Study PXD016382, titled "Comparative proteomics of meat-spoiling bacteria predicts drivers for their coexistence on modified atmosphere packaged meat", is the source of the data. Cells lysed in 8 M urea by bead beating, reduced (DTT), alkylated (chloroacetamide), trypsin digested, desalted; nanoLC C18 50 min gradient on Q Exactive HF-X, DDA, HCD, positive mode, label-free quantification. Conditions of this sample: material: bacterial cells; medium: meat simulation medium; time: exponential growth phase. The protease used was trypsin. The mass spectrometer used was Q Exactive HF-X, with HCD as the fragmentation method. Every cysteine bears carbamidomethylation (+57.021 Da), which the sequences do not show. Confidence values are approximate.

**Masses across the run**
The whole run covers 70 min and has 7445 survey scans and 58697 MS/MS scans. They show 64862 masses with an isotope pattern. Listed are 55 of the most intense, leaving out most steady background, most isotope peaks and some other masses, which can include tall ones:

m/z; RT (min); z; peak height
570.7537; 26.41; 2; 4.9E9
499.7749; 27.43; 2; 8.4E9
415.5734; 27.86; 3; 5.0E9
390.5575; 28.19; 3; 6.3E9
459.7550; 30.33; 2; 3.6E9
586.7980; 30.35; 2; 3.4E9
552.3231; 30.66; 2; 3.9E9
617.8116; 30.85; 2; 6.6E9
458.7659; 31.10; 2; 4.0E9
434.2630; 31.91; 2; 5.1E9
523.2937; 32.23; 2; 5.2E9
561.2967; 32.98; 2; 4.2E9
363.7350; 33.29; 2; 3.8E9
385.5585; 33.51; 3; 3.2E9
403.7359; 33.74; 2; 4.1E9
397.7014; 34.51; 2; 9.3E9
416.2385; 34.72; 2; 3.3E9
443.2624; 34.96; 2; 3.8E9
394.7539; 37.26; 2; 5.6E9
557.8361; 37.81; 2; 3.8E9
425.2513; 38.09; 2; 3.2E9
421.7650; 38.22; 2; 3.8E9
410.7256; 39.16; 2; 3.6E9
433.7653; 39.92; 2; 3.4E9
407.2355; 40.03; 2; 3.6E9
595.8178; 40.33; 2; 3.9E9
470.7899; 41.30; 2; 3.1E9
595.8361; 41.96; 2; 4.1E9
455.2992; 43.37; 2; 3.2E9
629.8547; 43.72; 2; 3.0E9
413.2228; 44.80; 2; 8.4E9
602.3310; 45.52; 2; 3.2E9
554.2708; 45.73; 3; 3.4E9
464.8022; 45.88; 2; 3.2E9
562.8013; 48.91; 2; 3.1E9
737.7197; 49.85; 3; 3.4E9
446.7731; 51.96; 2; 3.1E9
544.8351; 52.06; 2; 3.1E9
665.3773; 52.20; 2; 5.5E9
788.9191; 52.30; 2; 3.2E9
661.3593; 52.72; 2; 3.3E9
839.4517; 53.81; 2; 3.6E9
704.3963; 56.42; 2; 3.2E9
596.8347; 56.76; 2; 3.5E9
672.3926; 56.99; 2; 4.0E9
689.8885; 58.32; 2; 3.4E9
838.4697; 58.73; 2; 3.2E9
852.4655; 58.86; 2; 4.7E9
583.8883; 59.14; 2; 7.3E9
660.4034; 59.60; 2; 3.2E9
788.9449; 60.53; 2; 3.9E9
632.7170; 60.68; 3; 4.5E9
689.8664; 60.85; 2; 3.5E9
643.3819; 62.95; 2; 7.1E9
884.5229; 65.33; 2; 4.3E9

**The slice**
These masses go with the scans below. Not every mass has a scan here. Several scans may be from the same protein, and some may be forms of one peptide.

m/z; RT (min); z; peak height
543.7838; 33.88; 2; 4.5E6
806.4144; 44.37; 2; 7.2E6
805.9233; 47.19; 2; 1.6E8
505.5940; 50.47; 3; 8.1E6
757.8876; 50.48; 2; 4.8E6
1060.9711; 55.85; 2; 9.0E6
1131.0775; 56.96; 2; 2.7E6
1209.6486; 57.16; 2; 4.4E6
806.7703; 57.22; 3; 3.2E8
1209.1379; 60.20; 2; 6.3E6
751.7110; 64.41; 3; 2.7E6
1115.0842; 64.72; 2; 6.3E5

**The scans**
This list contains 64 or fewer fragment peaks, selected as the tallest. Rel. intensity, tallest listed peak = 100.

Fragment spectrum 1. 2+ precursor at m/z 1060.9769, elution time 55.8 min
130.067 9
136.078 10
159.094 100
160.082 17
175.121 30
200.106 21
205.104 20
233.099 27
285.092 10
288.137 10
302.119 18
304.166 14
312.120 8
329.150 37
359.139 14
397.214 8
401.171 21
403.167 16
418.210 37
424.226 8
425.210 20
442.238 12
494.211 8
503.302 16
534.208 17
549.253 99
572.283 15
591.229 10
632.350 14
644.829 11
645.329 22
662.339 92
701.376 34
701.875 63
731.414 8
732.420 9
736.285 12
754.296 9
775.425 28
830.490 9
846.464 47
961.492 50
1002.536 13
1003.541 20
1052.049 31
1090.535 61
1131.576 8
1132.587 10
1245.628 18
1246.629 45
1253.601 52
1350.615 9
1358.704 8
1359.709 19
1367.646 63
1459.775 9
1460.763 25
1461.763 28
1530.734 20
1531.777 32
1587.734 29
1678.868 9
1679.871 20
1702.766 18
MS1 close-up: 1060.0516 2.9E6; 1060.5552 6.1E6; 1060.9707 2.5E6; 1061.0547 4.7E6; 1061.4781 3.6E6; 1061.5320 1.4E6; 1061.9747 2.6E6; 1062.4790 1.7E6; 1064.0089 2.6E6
Proposed peptide: MTWDGYNYEDAIIMNER
Assignment confidence: very strong, 99%
Source protein: DNA-directed RNA polymerase subunit beta (rpoB, A0A1D2JV75)
Labelled peaks: 136.078 -> Imm-Y, 159.094 -> Imm-W, 175.121 -> y1, 205.104 -> a2, 233.099 -> b2, 288.137 -> internal TW, 302.119 -> internal WD, 304.166 -> y2, 359.139 -> internal WDG, 401.171 -> b3-H2O, 403.167 -> internal TWD, 418.210 -> y3, 534.208 -> b4, 549.253 -> y4, 591.229 -> b5, 662.339 -> y5, 736.285 -> b6-H2O, 754.296 -> b6, 775.425 -> y6, 846.464 -> y7, 961.492 -> y8, 1090.535 -> y9, 1253.601 -> y10, 1350.615 -> y11-NH3, 1367.646 -> y11, 1587.734 -> y13, 1702.766 -> y14

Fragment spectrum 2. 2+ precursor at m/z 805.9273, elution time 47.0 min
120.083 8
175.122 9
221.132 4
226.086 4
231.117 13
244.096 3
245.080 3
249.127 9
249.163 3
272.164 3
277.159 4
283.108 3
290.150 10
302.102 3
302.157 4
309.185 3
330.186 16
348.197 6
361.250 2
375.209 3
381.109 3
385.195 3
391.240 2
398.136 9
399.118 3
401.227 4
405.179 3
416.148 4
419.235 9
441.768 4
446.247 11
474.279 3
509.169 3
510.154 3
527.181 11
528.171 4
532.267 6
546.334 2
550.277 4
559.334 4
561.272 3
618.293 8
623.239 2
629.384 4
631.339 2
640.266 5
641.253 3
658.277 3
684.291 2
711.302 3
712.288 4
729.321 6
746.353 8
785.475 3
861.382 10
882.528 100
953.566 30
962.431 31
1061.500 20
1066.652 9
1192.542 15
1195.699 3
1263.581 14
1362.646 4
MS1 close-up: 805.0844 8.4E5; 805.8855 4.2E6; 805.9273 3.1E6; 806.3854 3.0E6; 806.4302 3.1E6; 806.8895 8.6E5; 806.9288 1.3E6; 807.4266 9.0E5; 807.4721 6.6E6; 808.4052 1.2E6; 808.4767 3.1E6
Proposed peptide: ENGDELAPGVNQLVR
Assignment confidence: strong, 90%
Source protein: DNA-directed RNA polymerase subunit beta (rpoB, A0A1D2JV75)
Labelled peaks: 175.122 -> y1, 226.086 -> b2-H2O, 244.096 -> b2, 245.080 -> internal DE, 283.108 -> b3-H2O, 302.102 -> internal GDE, 398.136 -> b4-H2O, 399.118 -> b4-NH3, 416.148 -> b4, 441.768 -> y8^2, 527.181 -> b5-H2O, 629.384 -> y5, 640.266 -> b6-H2O, 641.253 -> b6-NH3, 658.277 -> b6, 711.302 -> b7-H2O, 712.288 -> b7-NH3, 729.321 -> b7, 785.475 -> y7, 882.528 -> y8, 953.566 -> y9, 1066.652 -> y10, 1195.699 -> y11
Probably co-isolated: FTVAMVTDQGGVDDR (2+), giving 249.127 -> b2, 290.150 -> y2, 348.197 -> b3, 405.179 -> y3, 419.235 -> b4, 550.277 -> b5, 561.272 -> y5, 618.293 -> y6, 746.353 -> y7, 861.382 -> y8, 962.431 -> y9, 1061.500 -> y10, 1192.542 -> y11, 1263.581 -> y12, 1362.646 -> y13

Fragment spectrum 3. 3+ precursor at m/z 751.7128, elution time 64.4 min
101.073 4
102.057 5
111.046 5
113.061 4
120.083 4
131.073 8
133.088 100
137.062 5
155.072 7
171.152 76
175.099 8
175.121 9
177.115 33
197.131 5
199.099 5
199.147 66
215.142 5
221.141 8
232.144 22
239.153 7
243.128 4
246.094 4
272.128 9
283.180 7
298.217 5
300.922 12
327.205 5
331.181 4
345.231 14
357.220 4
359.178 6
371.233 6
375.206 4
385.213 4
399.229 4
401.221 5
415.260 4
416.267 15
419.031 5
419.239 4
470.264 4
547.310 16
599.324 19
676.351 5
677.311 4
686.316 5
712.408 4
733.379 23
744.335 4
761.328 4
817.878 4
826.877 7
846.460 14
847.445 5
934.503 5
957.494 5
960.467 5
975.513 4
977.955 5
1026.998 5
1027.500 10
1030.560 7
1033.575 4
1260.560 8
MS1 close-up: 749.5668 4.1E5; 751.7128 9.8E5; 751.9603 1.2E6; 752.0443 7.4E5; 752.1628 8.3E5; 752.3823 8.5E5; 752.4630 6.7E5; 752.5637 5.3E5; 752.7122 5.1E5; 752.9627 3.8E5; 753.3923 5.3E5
Proposed peptide: VVVGDILADGPSMELGEMALGR with an aluminium ion in place of three protons (+23.958 Da); the site is not settled
Assignment confidence: strong, 90%
Source protein: DNA-directed RNA polymerase subunit beta (rpoB, A0A1D2JV75)
Labelled peaks: 102.057 -> Imm-E, 171.152 -> a2, 175.121 -> y1, 199.147 -> b2, 232.144 -> y2, 272.128 -> internal VGD, 298.217 -> b3, 345.231 -> y3, 385.213 -> internal VGDI, 399.229 -> internal GDIL, 416.267 -> y4, 470.264 -> b5, 547.310 -> y5, 676.351 -> y6, 677.311 -> y13-H2O^2, 686.316 -> y13^2, 733.379 -> y7, 826.877 -> y16-H2O^2, 846.460 -> y8

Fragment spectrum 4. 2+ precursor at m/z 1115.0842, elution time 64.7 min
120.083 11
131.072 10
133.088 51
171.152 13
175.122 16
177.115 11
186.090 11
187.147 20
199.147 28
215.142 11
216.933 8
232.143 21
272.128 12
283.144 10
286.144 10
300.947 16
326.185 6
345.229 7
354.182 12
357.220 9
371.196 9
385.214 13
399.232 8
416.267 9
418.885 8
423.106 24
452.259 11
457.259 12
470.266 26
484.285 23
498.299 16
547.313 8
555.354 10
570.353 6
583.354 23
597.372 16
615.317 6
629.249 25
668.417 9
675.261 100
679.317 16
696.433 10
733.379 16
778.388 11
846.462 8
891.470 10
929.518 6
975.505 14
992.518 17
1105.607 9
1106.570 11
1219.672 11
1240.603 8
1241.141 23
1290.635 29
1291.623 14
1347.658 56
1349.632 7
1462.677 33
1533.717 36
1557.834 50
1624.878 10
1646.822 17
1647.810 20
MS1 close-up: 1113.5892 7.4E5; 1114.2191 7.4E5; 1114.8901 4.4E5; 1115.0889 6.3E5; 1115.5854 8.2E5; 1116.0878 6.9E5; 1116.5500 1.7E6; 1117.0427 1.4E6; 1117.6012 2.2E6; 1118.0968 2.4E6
Against scan 3, this peptide measures about 23.96 Da lighter. Shared peaks include scan 3's b5, y1, y2, y3, y4, y5, y7 and y8.
Proposed peptide: VVVGDILADGPSMELGEMALGR
Assignment confidence: very strong, 99%
Source protein: DNA-directed RNA polymerase subunit beta (rpoB, A0A1D2JV75)
Labelled peaks: 171.152 -> a2, 175.122 -> y1, 199.147 -> b2, 232.143 -> y2, 272.128 -> internal VGD, 286.144 -> internal GDI, 345.229 -> y3, 371.196 -> internal VVGD, 385.214 -> internal VGDI, 399.232 -> internal GDIL, 416.267 -> y4, 452.259 -> b5-H2O, 470.266 -> b5, 547.313 -> y5, 555.354 -> a6, 583.354 -> b6, 696.433 -> b7, 733.379 -> y7, 846.462 -> y8, 975.505 -> y9, 1105.607 -> b12-H2O, 1106.570 -> p-NH3^2, 1290.635 -> y12, 1347.658 -> y13, 1462.677 -> y14, 1533.717 -> y15, 1646.822 -> y16

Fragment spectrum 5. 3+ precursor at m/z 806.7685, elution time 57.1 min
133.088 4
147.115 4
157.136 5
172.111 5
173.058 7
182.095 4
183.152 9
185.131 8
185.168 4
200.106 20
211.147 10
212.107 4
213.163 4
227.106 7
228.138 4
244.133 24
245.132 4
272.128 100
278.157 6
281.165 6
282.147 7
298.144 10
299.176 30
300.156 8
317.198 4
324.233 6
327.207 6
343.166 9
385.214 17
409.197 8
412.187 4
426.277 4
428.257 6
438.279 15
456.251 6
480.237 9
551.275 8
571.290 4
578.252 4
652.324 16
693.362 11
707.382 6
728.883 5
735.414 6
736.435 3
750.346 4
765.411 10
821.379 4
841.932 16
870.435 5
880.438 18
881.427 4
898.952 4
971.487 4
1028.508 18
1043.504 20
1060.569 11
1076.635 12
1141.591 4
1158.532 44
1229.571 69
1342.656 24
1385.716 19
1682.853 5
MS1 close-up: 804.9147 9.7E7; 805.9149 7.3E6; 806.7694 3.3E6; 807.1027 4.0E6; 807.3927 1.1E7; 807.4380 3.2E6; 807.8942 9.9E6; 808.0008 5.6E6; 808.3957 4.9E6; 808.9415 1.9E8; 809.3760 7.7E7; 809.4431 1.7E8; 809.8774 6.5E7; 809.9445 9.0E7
Proposed peptide: QAVPLLNPEAPFIGTGMEHVAAR
Assignment confidence: very strong, 99%
Source protein: DNA-directed RNA polymerase subunit beta (rpoB, A0A1D2JV75)
Labelled peaks: 172.111 -> a2, 182.095 -> b2-H2O, 200.106 -> b2, 281.165 -> b3-H2O, 282.147 -> b3-NH3, 298.144 -> internal PEA, 299.176 -> b3, 317.198 -> y3, 324.233 -> internal PLL, 412.187 -> internal NPEA, 438.279 -> internal PLLN, 693.362 -> y13^2, 707.382 -> y20^3, 728.883 -> y14^2, 841.932 -> y16^2, 870.435 -> y8, 898.952 -> y17^2, 971.487 -> y9, 1028.508 -> y10, 1060.569 -> y20^2, 1141.591 -> y11, 1385.716 -> y13, 1682.853 -> y16
Probably co-isolated: DGVIADYDITAAMMK (2+), giving 147.115 -> y1, 173.058 -> b2, 272.128 -> b3, 278.157 -> y2, 385.214 -> b4, 409.197 -> y3, 456.251 -> b5, 480.237 -> y4, 551.275 -> y5, 652.324 -> y6, 765.411 -> y7, 880.438 -> y8, 1043.504 -> y9, 1158.532 -> y10, 1229.571 -> y11, 1342.656 -> y12

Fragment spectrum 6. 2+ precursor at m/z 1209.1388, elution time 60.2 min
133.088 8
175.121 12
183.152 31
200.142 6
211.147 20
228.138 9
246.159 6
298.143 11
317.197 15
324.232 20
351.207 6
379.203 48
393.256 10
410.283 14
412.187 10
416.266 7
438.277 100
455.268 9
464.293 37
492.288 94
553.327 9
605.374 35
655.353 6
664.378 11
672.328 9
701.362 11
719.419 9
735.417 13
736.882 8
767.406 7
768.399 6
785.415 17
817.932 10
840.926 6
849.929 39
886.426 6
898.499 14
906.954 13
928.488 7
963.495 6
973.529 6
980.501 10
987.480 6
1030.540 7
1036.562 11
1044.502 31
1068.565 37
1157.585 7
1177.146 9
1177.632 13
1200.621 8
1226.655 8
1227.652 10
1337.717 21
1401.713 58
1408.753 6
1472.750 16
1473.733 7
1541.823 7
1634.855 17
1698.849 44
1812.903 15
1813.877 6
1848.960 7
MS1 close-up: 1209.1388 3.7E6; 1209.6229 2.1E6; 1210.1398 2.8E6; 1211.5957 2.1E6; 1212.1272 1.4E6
Proposed peptide: [-17.0265]-QAVPLLNPEAPFIGTGM[+15.9949]EHVAAR
Assignment confidence: very strong, 99%
Source protein: DNA-directed RNA polymerase subunit beta (rpoB, A0A1D2JV75)
Labelled peaks: 175.121 -> y1, 183.152 -> internal PL-CO, 200.142 -> internal LN-CO, 211.147 -> internal PL, 228.138 -> internal LN, 246.159 -> y2, 298.143 -> internal PEA, 317.197 -> y3, 324.232 -> internal PLL, 351.207 -> a4, 379.203 -> b4, 412.187 -> internal NPEA, 416.266 -> y4, 438.277 -> internal PLLN, 464.293 -> a5, 492.288 -> b5, 553.327 -> y5, 605.374 -> b6, 655.353 -> internal PEAPFI, 664.378 -> internal PLLNPE, 701.362 -> y13^2, 719.419 -> b7, 736.882 -> y14^2, 817.932 -> y16-CH4SO^2, 840.926 -> y16-H2O^2, 849.929 -> y16^2, 886.426 -> y8, 906.954 -> y17^2, 928.488 -> b9-NH3, 963.495 -> y18^2, 980.501 -> y10-CH4SO, 987.480 -> y9, 1036.562 -> y20-CH4SO^2, 1044.502 -> y10, 1068.565 -> y20^2, 1157.585 -> y11, 1200.621 -> p-NH3^2, 1337.717 -> y13-CH4SO, 1401.713 -> y13, 1408.753 -> y14-CH4SO, 1472.750 -> y14, 1634.855 -> y16-CH4SO, 1698.849 -> y16, 1812.903 -> y17

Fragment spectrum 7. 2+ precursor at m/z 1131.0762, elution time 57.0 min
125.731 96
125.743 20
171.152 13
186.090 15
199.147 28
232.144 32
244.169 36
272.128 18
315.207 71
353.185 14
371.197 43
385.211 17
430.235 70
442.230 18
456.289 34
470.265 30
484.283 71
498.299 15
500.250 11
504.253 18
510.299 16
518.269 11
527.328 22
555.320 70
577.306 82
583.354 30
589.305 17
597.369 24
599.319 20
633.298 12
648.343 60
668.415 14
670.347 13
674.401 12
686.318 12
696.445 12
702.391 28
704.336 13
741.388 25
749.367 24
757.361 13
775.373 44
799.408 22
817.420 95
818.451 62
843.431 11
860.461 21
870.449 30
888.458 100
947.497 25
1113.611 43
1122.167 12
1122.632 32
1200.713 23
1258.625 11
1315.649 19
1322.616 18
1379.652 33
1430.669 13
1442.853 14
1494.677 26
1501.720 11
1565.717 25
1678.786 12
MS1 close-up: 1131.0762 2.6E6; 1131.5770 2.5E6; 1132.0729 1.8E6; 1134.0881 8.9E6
Against scan 4, the neutral mass is about 31.98 Da heavier. The peaks in common include scan 4's b2, b5, b6, b7 and y2. Moved by the same mass: that scan's y12 to 1322.616, y13 to 1379.652, y14 to 1494.677, y15 to 1565.717, y16 to 1678.786.
Proposed peptide: VVVGDILADGPSM[+15.9949]ELGEM[+15.9949]ALGR
Assignment confidence: strong, 90%
Source protein: DNA-directed RNA polymerase subunit beta (rpoB, A0A1D2JV75)
Labelled peaks: 171.152 -> a2, 199.147 -> b2, 232.144 -> y2, 470.265 -> b5, 583.354 -> b6, 696.445 -> b7, 749.367 -> y7, 1258.625 -> y12-CH4SO, 1315.649 -> y13-CH4SO, 1322.616 -> y12, 1379.652 -> y13, 1430.669 -> y14-CH4SO, 1494.677 -> y14, 1501.720 -> y15-CH4SO, 1565.717 -> y15, 1678.786 -> y16

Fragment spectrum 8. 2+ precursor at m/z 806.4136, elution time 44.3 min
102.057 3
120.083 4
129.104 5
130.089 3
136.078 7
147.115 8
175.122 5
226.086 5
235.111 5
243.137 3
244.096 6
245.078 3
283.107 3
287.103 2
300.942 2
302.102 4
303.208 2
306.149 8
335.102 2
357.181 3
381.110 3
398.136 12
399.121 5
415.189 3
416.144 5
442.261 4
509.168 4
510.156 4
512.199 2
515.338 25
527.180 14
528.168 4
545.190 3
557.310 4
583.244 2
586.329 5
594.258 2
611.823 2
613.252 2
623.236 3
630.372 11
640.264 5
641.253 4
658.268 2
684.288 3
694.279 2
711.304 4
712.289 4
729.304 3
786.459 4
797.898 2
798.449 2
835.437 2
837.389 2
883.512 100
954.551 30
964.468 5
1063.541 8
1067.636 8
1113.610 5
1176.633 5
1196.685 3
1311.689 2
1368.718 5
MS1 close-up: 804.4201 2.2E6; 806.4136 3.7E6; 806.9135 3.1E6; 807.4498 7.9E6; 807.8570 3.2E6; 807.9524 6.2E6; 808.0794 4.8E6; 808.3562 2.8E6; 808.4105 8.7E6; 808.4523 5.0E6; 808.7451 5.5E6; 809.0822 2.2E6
Compared with scan 2, the neutral mass is about 0.97 Da heavier. Shared peaks include scan 2's b2, b4 and y1. Moved by the same mass, divided by the ion's charge: that scan's y5 to 630.372, y7 to 786.459, y8 to 883.512, y8^2 to 442.261, y9 to 954.551.
Proposed peptide: ENGDELAPGVN[+0.9840]QLVR
Assignment confidence: very strong, 98%
Source protein: DNA-directed RNA polymerase subunit beta (rpoB, A0A1D2JV75)
Labelled peaks: 102.057 -> a1, 175.122 -> y1, 226.086 -> b2-H2O, 243.137 -> internal EL, 244.096 -> b2, 245.078 -> internal DE, 283.107 -> b3-H2O, 287.103 -> internal NGD, 302.102 -> internal GDE, 357.181 -> internal N[+0.9840]QL, 398.136 -> b4-H2O, 399.121 -> b4-NH3, 415.189 -> internal GDEL, 416.144 -> b4, 442.261 -> y8^2, 515.338 -> y4, 527.180 -> b5-H2O, 528.168 -> b5-NH3, 545.190 -> b5, 630.372 -> y5, 640.264 -> b6-H2O, 641.253 -> b6-NH3, 711.304 -> b7-H2O, 712.289 -> b7-NH3, 786.459 -> y7, 797.898 -> p-NH3^2, 883.512 -> y8, 954.551 -> y9, 1067.636 -> y10, 1196.685 -> y11, 1368.718 -> y13

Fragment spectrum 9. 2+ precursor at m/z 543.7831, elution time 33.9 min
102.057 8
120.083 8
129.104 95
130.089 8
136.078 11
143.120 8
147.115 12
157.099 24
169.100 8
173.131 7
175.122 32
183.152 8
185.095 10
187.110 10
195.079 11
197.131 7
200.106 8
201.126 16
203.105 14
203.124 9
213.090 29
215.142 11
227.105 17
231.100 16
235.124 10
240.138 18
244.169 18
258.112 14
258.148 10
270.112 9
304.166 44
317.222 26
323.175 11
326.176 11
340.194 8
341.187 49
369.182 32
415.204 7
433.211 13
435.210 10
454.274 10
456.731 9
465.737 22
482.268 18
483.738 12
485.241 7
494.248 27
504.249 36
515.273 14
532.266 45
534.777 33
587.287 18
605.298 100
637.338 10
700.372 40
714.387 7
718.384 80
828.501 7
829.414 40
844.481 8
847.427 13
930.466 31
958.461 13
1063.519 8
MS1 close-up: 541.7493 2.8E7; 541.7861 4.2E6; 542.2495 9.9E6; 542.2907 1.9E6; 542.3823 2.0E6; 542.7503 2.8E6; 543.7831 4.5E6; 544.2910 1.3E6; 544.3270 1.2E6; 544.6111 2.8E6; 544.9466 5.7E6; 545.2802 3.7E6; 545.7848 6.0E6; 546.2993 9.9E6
Proposed peptide: GVTE[-18.0106]LTAEER
Assignment confidence: weak, 55%
Close rivals: GVT[-18.0106]ELTAEER [very weak, 20%]; GVTELT[-18.0106]AEER [very weak, 10%]
Same sequence; the site is what is uncertain.
Source protein: DNA-directed RNA polymerase subunit beta (rpoB, A0A1D2JV75)
Labelled peaks (top candidate): 102.057 -> Imm-E, 129.104 -> a2, 157.099 -> b2, 173.131 -> internal VT-CO, 175.122 -> y1, 185.095 -> internal TE[-18.0106]-CO, 195.079 -> internal TE[-18.0106]-H2O, 197.131 -> internal LT-H2O, 201.126 -> internal VT, 213.090 -> internal TE[-18.0106], 215.142 -> internal LT, 240.138 -> b3-H2O, 258.148 -> b3, 304.166 -> y2, 326.176 -> internal TE[-18.0106]L, 341.187 -> a4, 369.182 -> b4, 415.204 -> y3-H2O, 433.211 -> y3, 454.274 -> a5, 456.731 -> y8-H2O^2, 465.737 -> y8^2, 482.268 -> b5, 504.249 -> y4, 515.273 -> y9^2, 534.777 -> p-H2O^2, 587.287 -> y5-H2O, 605.298 -> y5, 700.372 -> y6-H2O, 718.384 -> y6, 829.414 -> y7, 930.466 -> y8

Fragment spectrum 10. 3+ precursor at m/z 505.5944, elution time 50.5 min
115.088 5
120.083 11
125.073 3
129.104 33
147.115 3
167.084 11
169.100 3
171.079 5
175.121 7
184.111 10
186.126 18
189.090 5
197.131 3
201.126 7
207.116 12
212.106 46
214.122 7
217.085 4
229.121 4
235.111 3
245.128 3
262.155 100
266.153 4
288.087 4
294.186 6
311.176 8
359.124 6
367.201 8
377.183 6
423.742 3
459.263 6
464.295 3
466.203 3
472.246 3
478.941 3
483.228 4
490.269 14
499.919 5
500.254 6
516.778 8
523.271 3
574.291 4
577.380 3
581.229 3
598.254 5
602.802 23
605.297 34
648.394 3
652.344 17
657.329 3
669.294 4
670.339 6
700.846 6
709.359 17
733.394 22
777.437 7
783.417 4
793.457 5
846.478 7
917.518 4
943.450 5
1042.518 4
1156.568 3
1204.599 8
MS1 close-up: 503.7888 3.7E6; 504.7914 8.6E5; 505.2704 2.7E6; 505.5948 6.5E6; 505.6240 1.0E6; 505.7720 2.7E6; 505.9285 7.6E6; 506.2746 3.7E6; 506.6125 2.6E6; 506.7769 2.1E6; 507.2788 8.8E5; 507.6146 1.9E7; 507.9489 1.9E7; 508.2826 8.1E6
Proposed peptide: PNVGDDALKDLDSR
Assignment confidence: very strong, 99%
Source protein: DNA-directed RNA polymerase subunit beta (rpoB, A0A1D2JV75)
Labelled peaks: 175.121 -> y1, 184.111 -> a2, 186.126 -> internal NV-CO, 201.126 -> internal DL-CO, 212.106 -> b2, 214.122 -> internal NV, 229.121 -> internal DL, 245.128 -> y2-NH3, 262.155 -> y2, 288.087 -> internal GDD, 311.176 -> b3, 359.124 -> internal GDDA, 367.201 -> y6^2, 377.183 -> y3, 423.742 -> y7^2, 459.263 -> y8^2, 466.203 -> b5-NH3, 472.246 -> internal KDLD, 483.228 -> b5, 490.269 -> y4, 499.919 -> p-NH3^3, 500.254 -> p-NH3^3 isotope, 516.778 -> y9^2, 574.291 -> y10^2, 581.229 -> b6-NH3, 598.254 -> b6, 602.802 -> y11^2, 605.297 -> y5, 669.294 -> b7, 700.846 -> y13-NH3^2, 709.359 -> y13^2, 733.394 -> y6, 846.478 -> y7, 917.518 -> y8, 1204.599 -> y11

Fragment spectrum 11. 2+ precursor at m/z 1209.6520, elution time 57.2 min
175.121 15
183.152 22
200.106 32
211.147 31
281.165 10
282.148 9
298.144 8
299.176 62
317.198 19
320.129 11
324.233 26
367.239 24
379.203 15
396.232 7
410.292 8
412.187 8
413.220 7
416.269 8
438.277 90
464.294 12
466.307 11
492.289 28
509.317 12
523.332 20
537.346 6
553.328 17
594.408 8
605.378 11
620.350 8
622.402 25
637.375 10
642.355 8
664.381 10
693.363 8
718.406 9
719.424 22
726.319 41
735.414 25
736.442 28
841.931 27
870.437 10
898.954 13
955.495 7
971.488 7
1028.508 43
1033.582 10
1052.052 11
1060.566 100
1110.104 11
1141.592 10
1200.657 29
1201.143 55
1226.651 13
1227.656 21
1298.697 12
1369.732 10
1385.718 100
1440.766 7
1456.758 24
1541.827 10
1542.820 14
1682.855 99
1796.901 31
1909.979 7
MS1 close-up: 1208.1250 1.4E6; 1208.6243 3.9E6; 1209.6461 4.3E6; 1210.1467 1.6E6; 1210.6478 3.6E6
Same neutral mass as scan 5, at another charge and at about the same time. Shared peaks include scan 5's y10, y11, y13, y13^2, y16, y16^2, y17^2 and y20^2.
Proposed peptide: QAVPLLNPEAPFIGTGMEHVAAR
Assignment confidence: very strong, 99%
Source protein: DNA-directed RNA polymerase subunit beta (rpoB, A0A1D2JV75)
Labelled peaks: 175.121 -> y1, 183.152 -> internal PL-CO, 200.106 -> b2, 211.147 -> internal PL, 281.165 -> b3-H2O, 282.148 -> b3-NH3, 298.144 -> internal PEA, 299.176 -> b3, 317.198 -> y3, 324.233 -> internal PLL, 379.203 -> b4-NH3, 396.232 -> b4, 412.187 -> internal NPEA, 416.269 -> y4, 438.277 -> internal PLLN, 492.289 -> b5-NH3, 509.317 -> b5, 553.328 -> y5, 594.408 -> a6, 605.378 -> b6-NH3, 622.402 -> b6, 693.363 -> y13^2, 719.424 -> b7-NH3, 736.442 -> b7, 841.931 -> y16^2, 870.437 -> y8, 898.954 -> y17^2, 955.495 -> y18^2, 971.488 -> y9, 1028.508 -> y10, 1033.582 -> b10, 1052.052 -> y20-NH3^2, 1060.566 -> y20^2, 1110.104 -> y21^2, 1141.592 -> y11, 1201.143 -> p-NH3^2, 1385.718 -> y13, 1456.758 -> y14, 1682.855 -> y16, 1796.901 -> y17, 1909.979 -> y18

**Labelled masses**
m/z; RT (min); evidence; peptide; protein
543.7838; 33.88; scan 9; GVTE[-18.0106]LTAEER (site uncertain); rpoB
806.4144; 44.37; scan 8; ENGDELAPGVN[+0.9840]QLVR; rpoB
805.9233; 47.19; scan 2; ENGDELAPGVNQLVR; rpoB
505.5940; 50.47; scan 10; PNVGDDALKDLDSR; rpoB
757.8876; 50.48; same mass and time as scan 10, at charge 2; PNVGDDALKDLDSR; rpoB
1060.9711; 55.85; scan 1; MTWDGYNYEDAIIMNER; rpoB
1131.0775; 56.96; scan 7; VVVGDILADGPSM[+15.9949]ELGEM[+15.9949]ALGR; rpoB
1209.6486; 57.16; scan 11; QAVPLLNPEAPFIGTGMEHVAAR; rpoB
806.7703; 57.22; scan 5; QAVPLLNPEAPFIGTGMEHVAAR; rpoB
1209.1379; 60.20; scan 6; [-17.0265]-QAVPLLNPEAPFIGTGM[+15.9949]EHVAAR; rpoB
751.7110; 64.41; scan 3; VVVGDILADGPSMELGEMALGR and an aluminium ion in place of three protons (+23.958 Da), position not fixed by the fragments; rpoB
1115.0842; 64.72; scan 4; VVVGDILADGPSMELGEMALGR; rpoB

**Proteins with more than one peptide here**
- Scans 1, 2, 3, 4, 5, 6, 7, 8, 9, 10 and 11: 6 peptides of DNA-directed RNA polymerase subunit beta (rpoB, A0A1D2JV75). These scans cover residues 644-666, 734-755, 762-778, 812-825, 848-857 and 894-908 of its 1186 residues.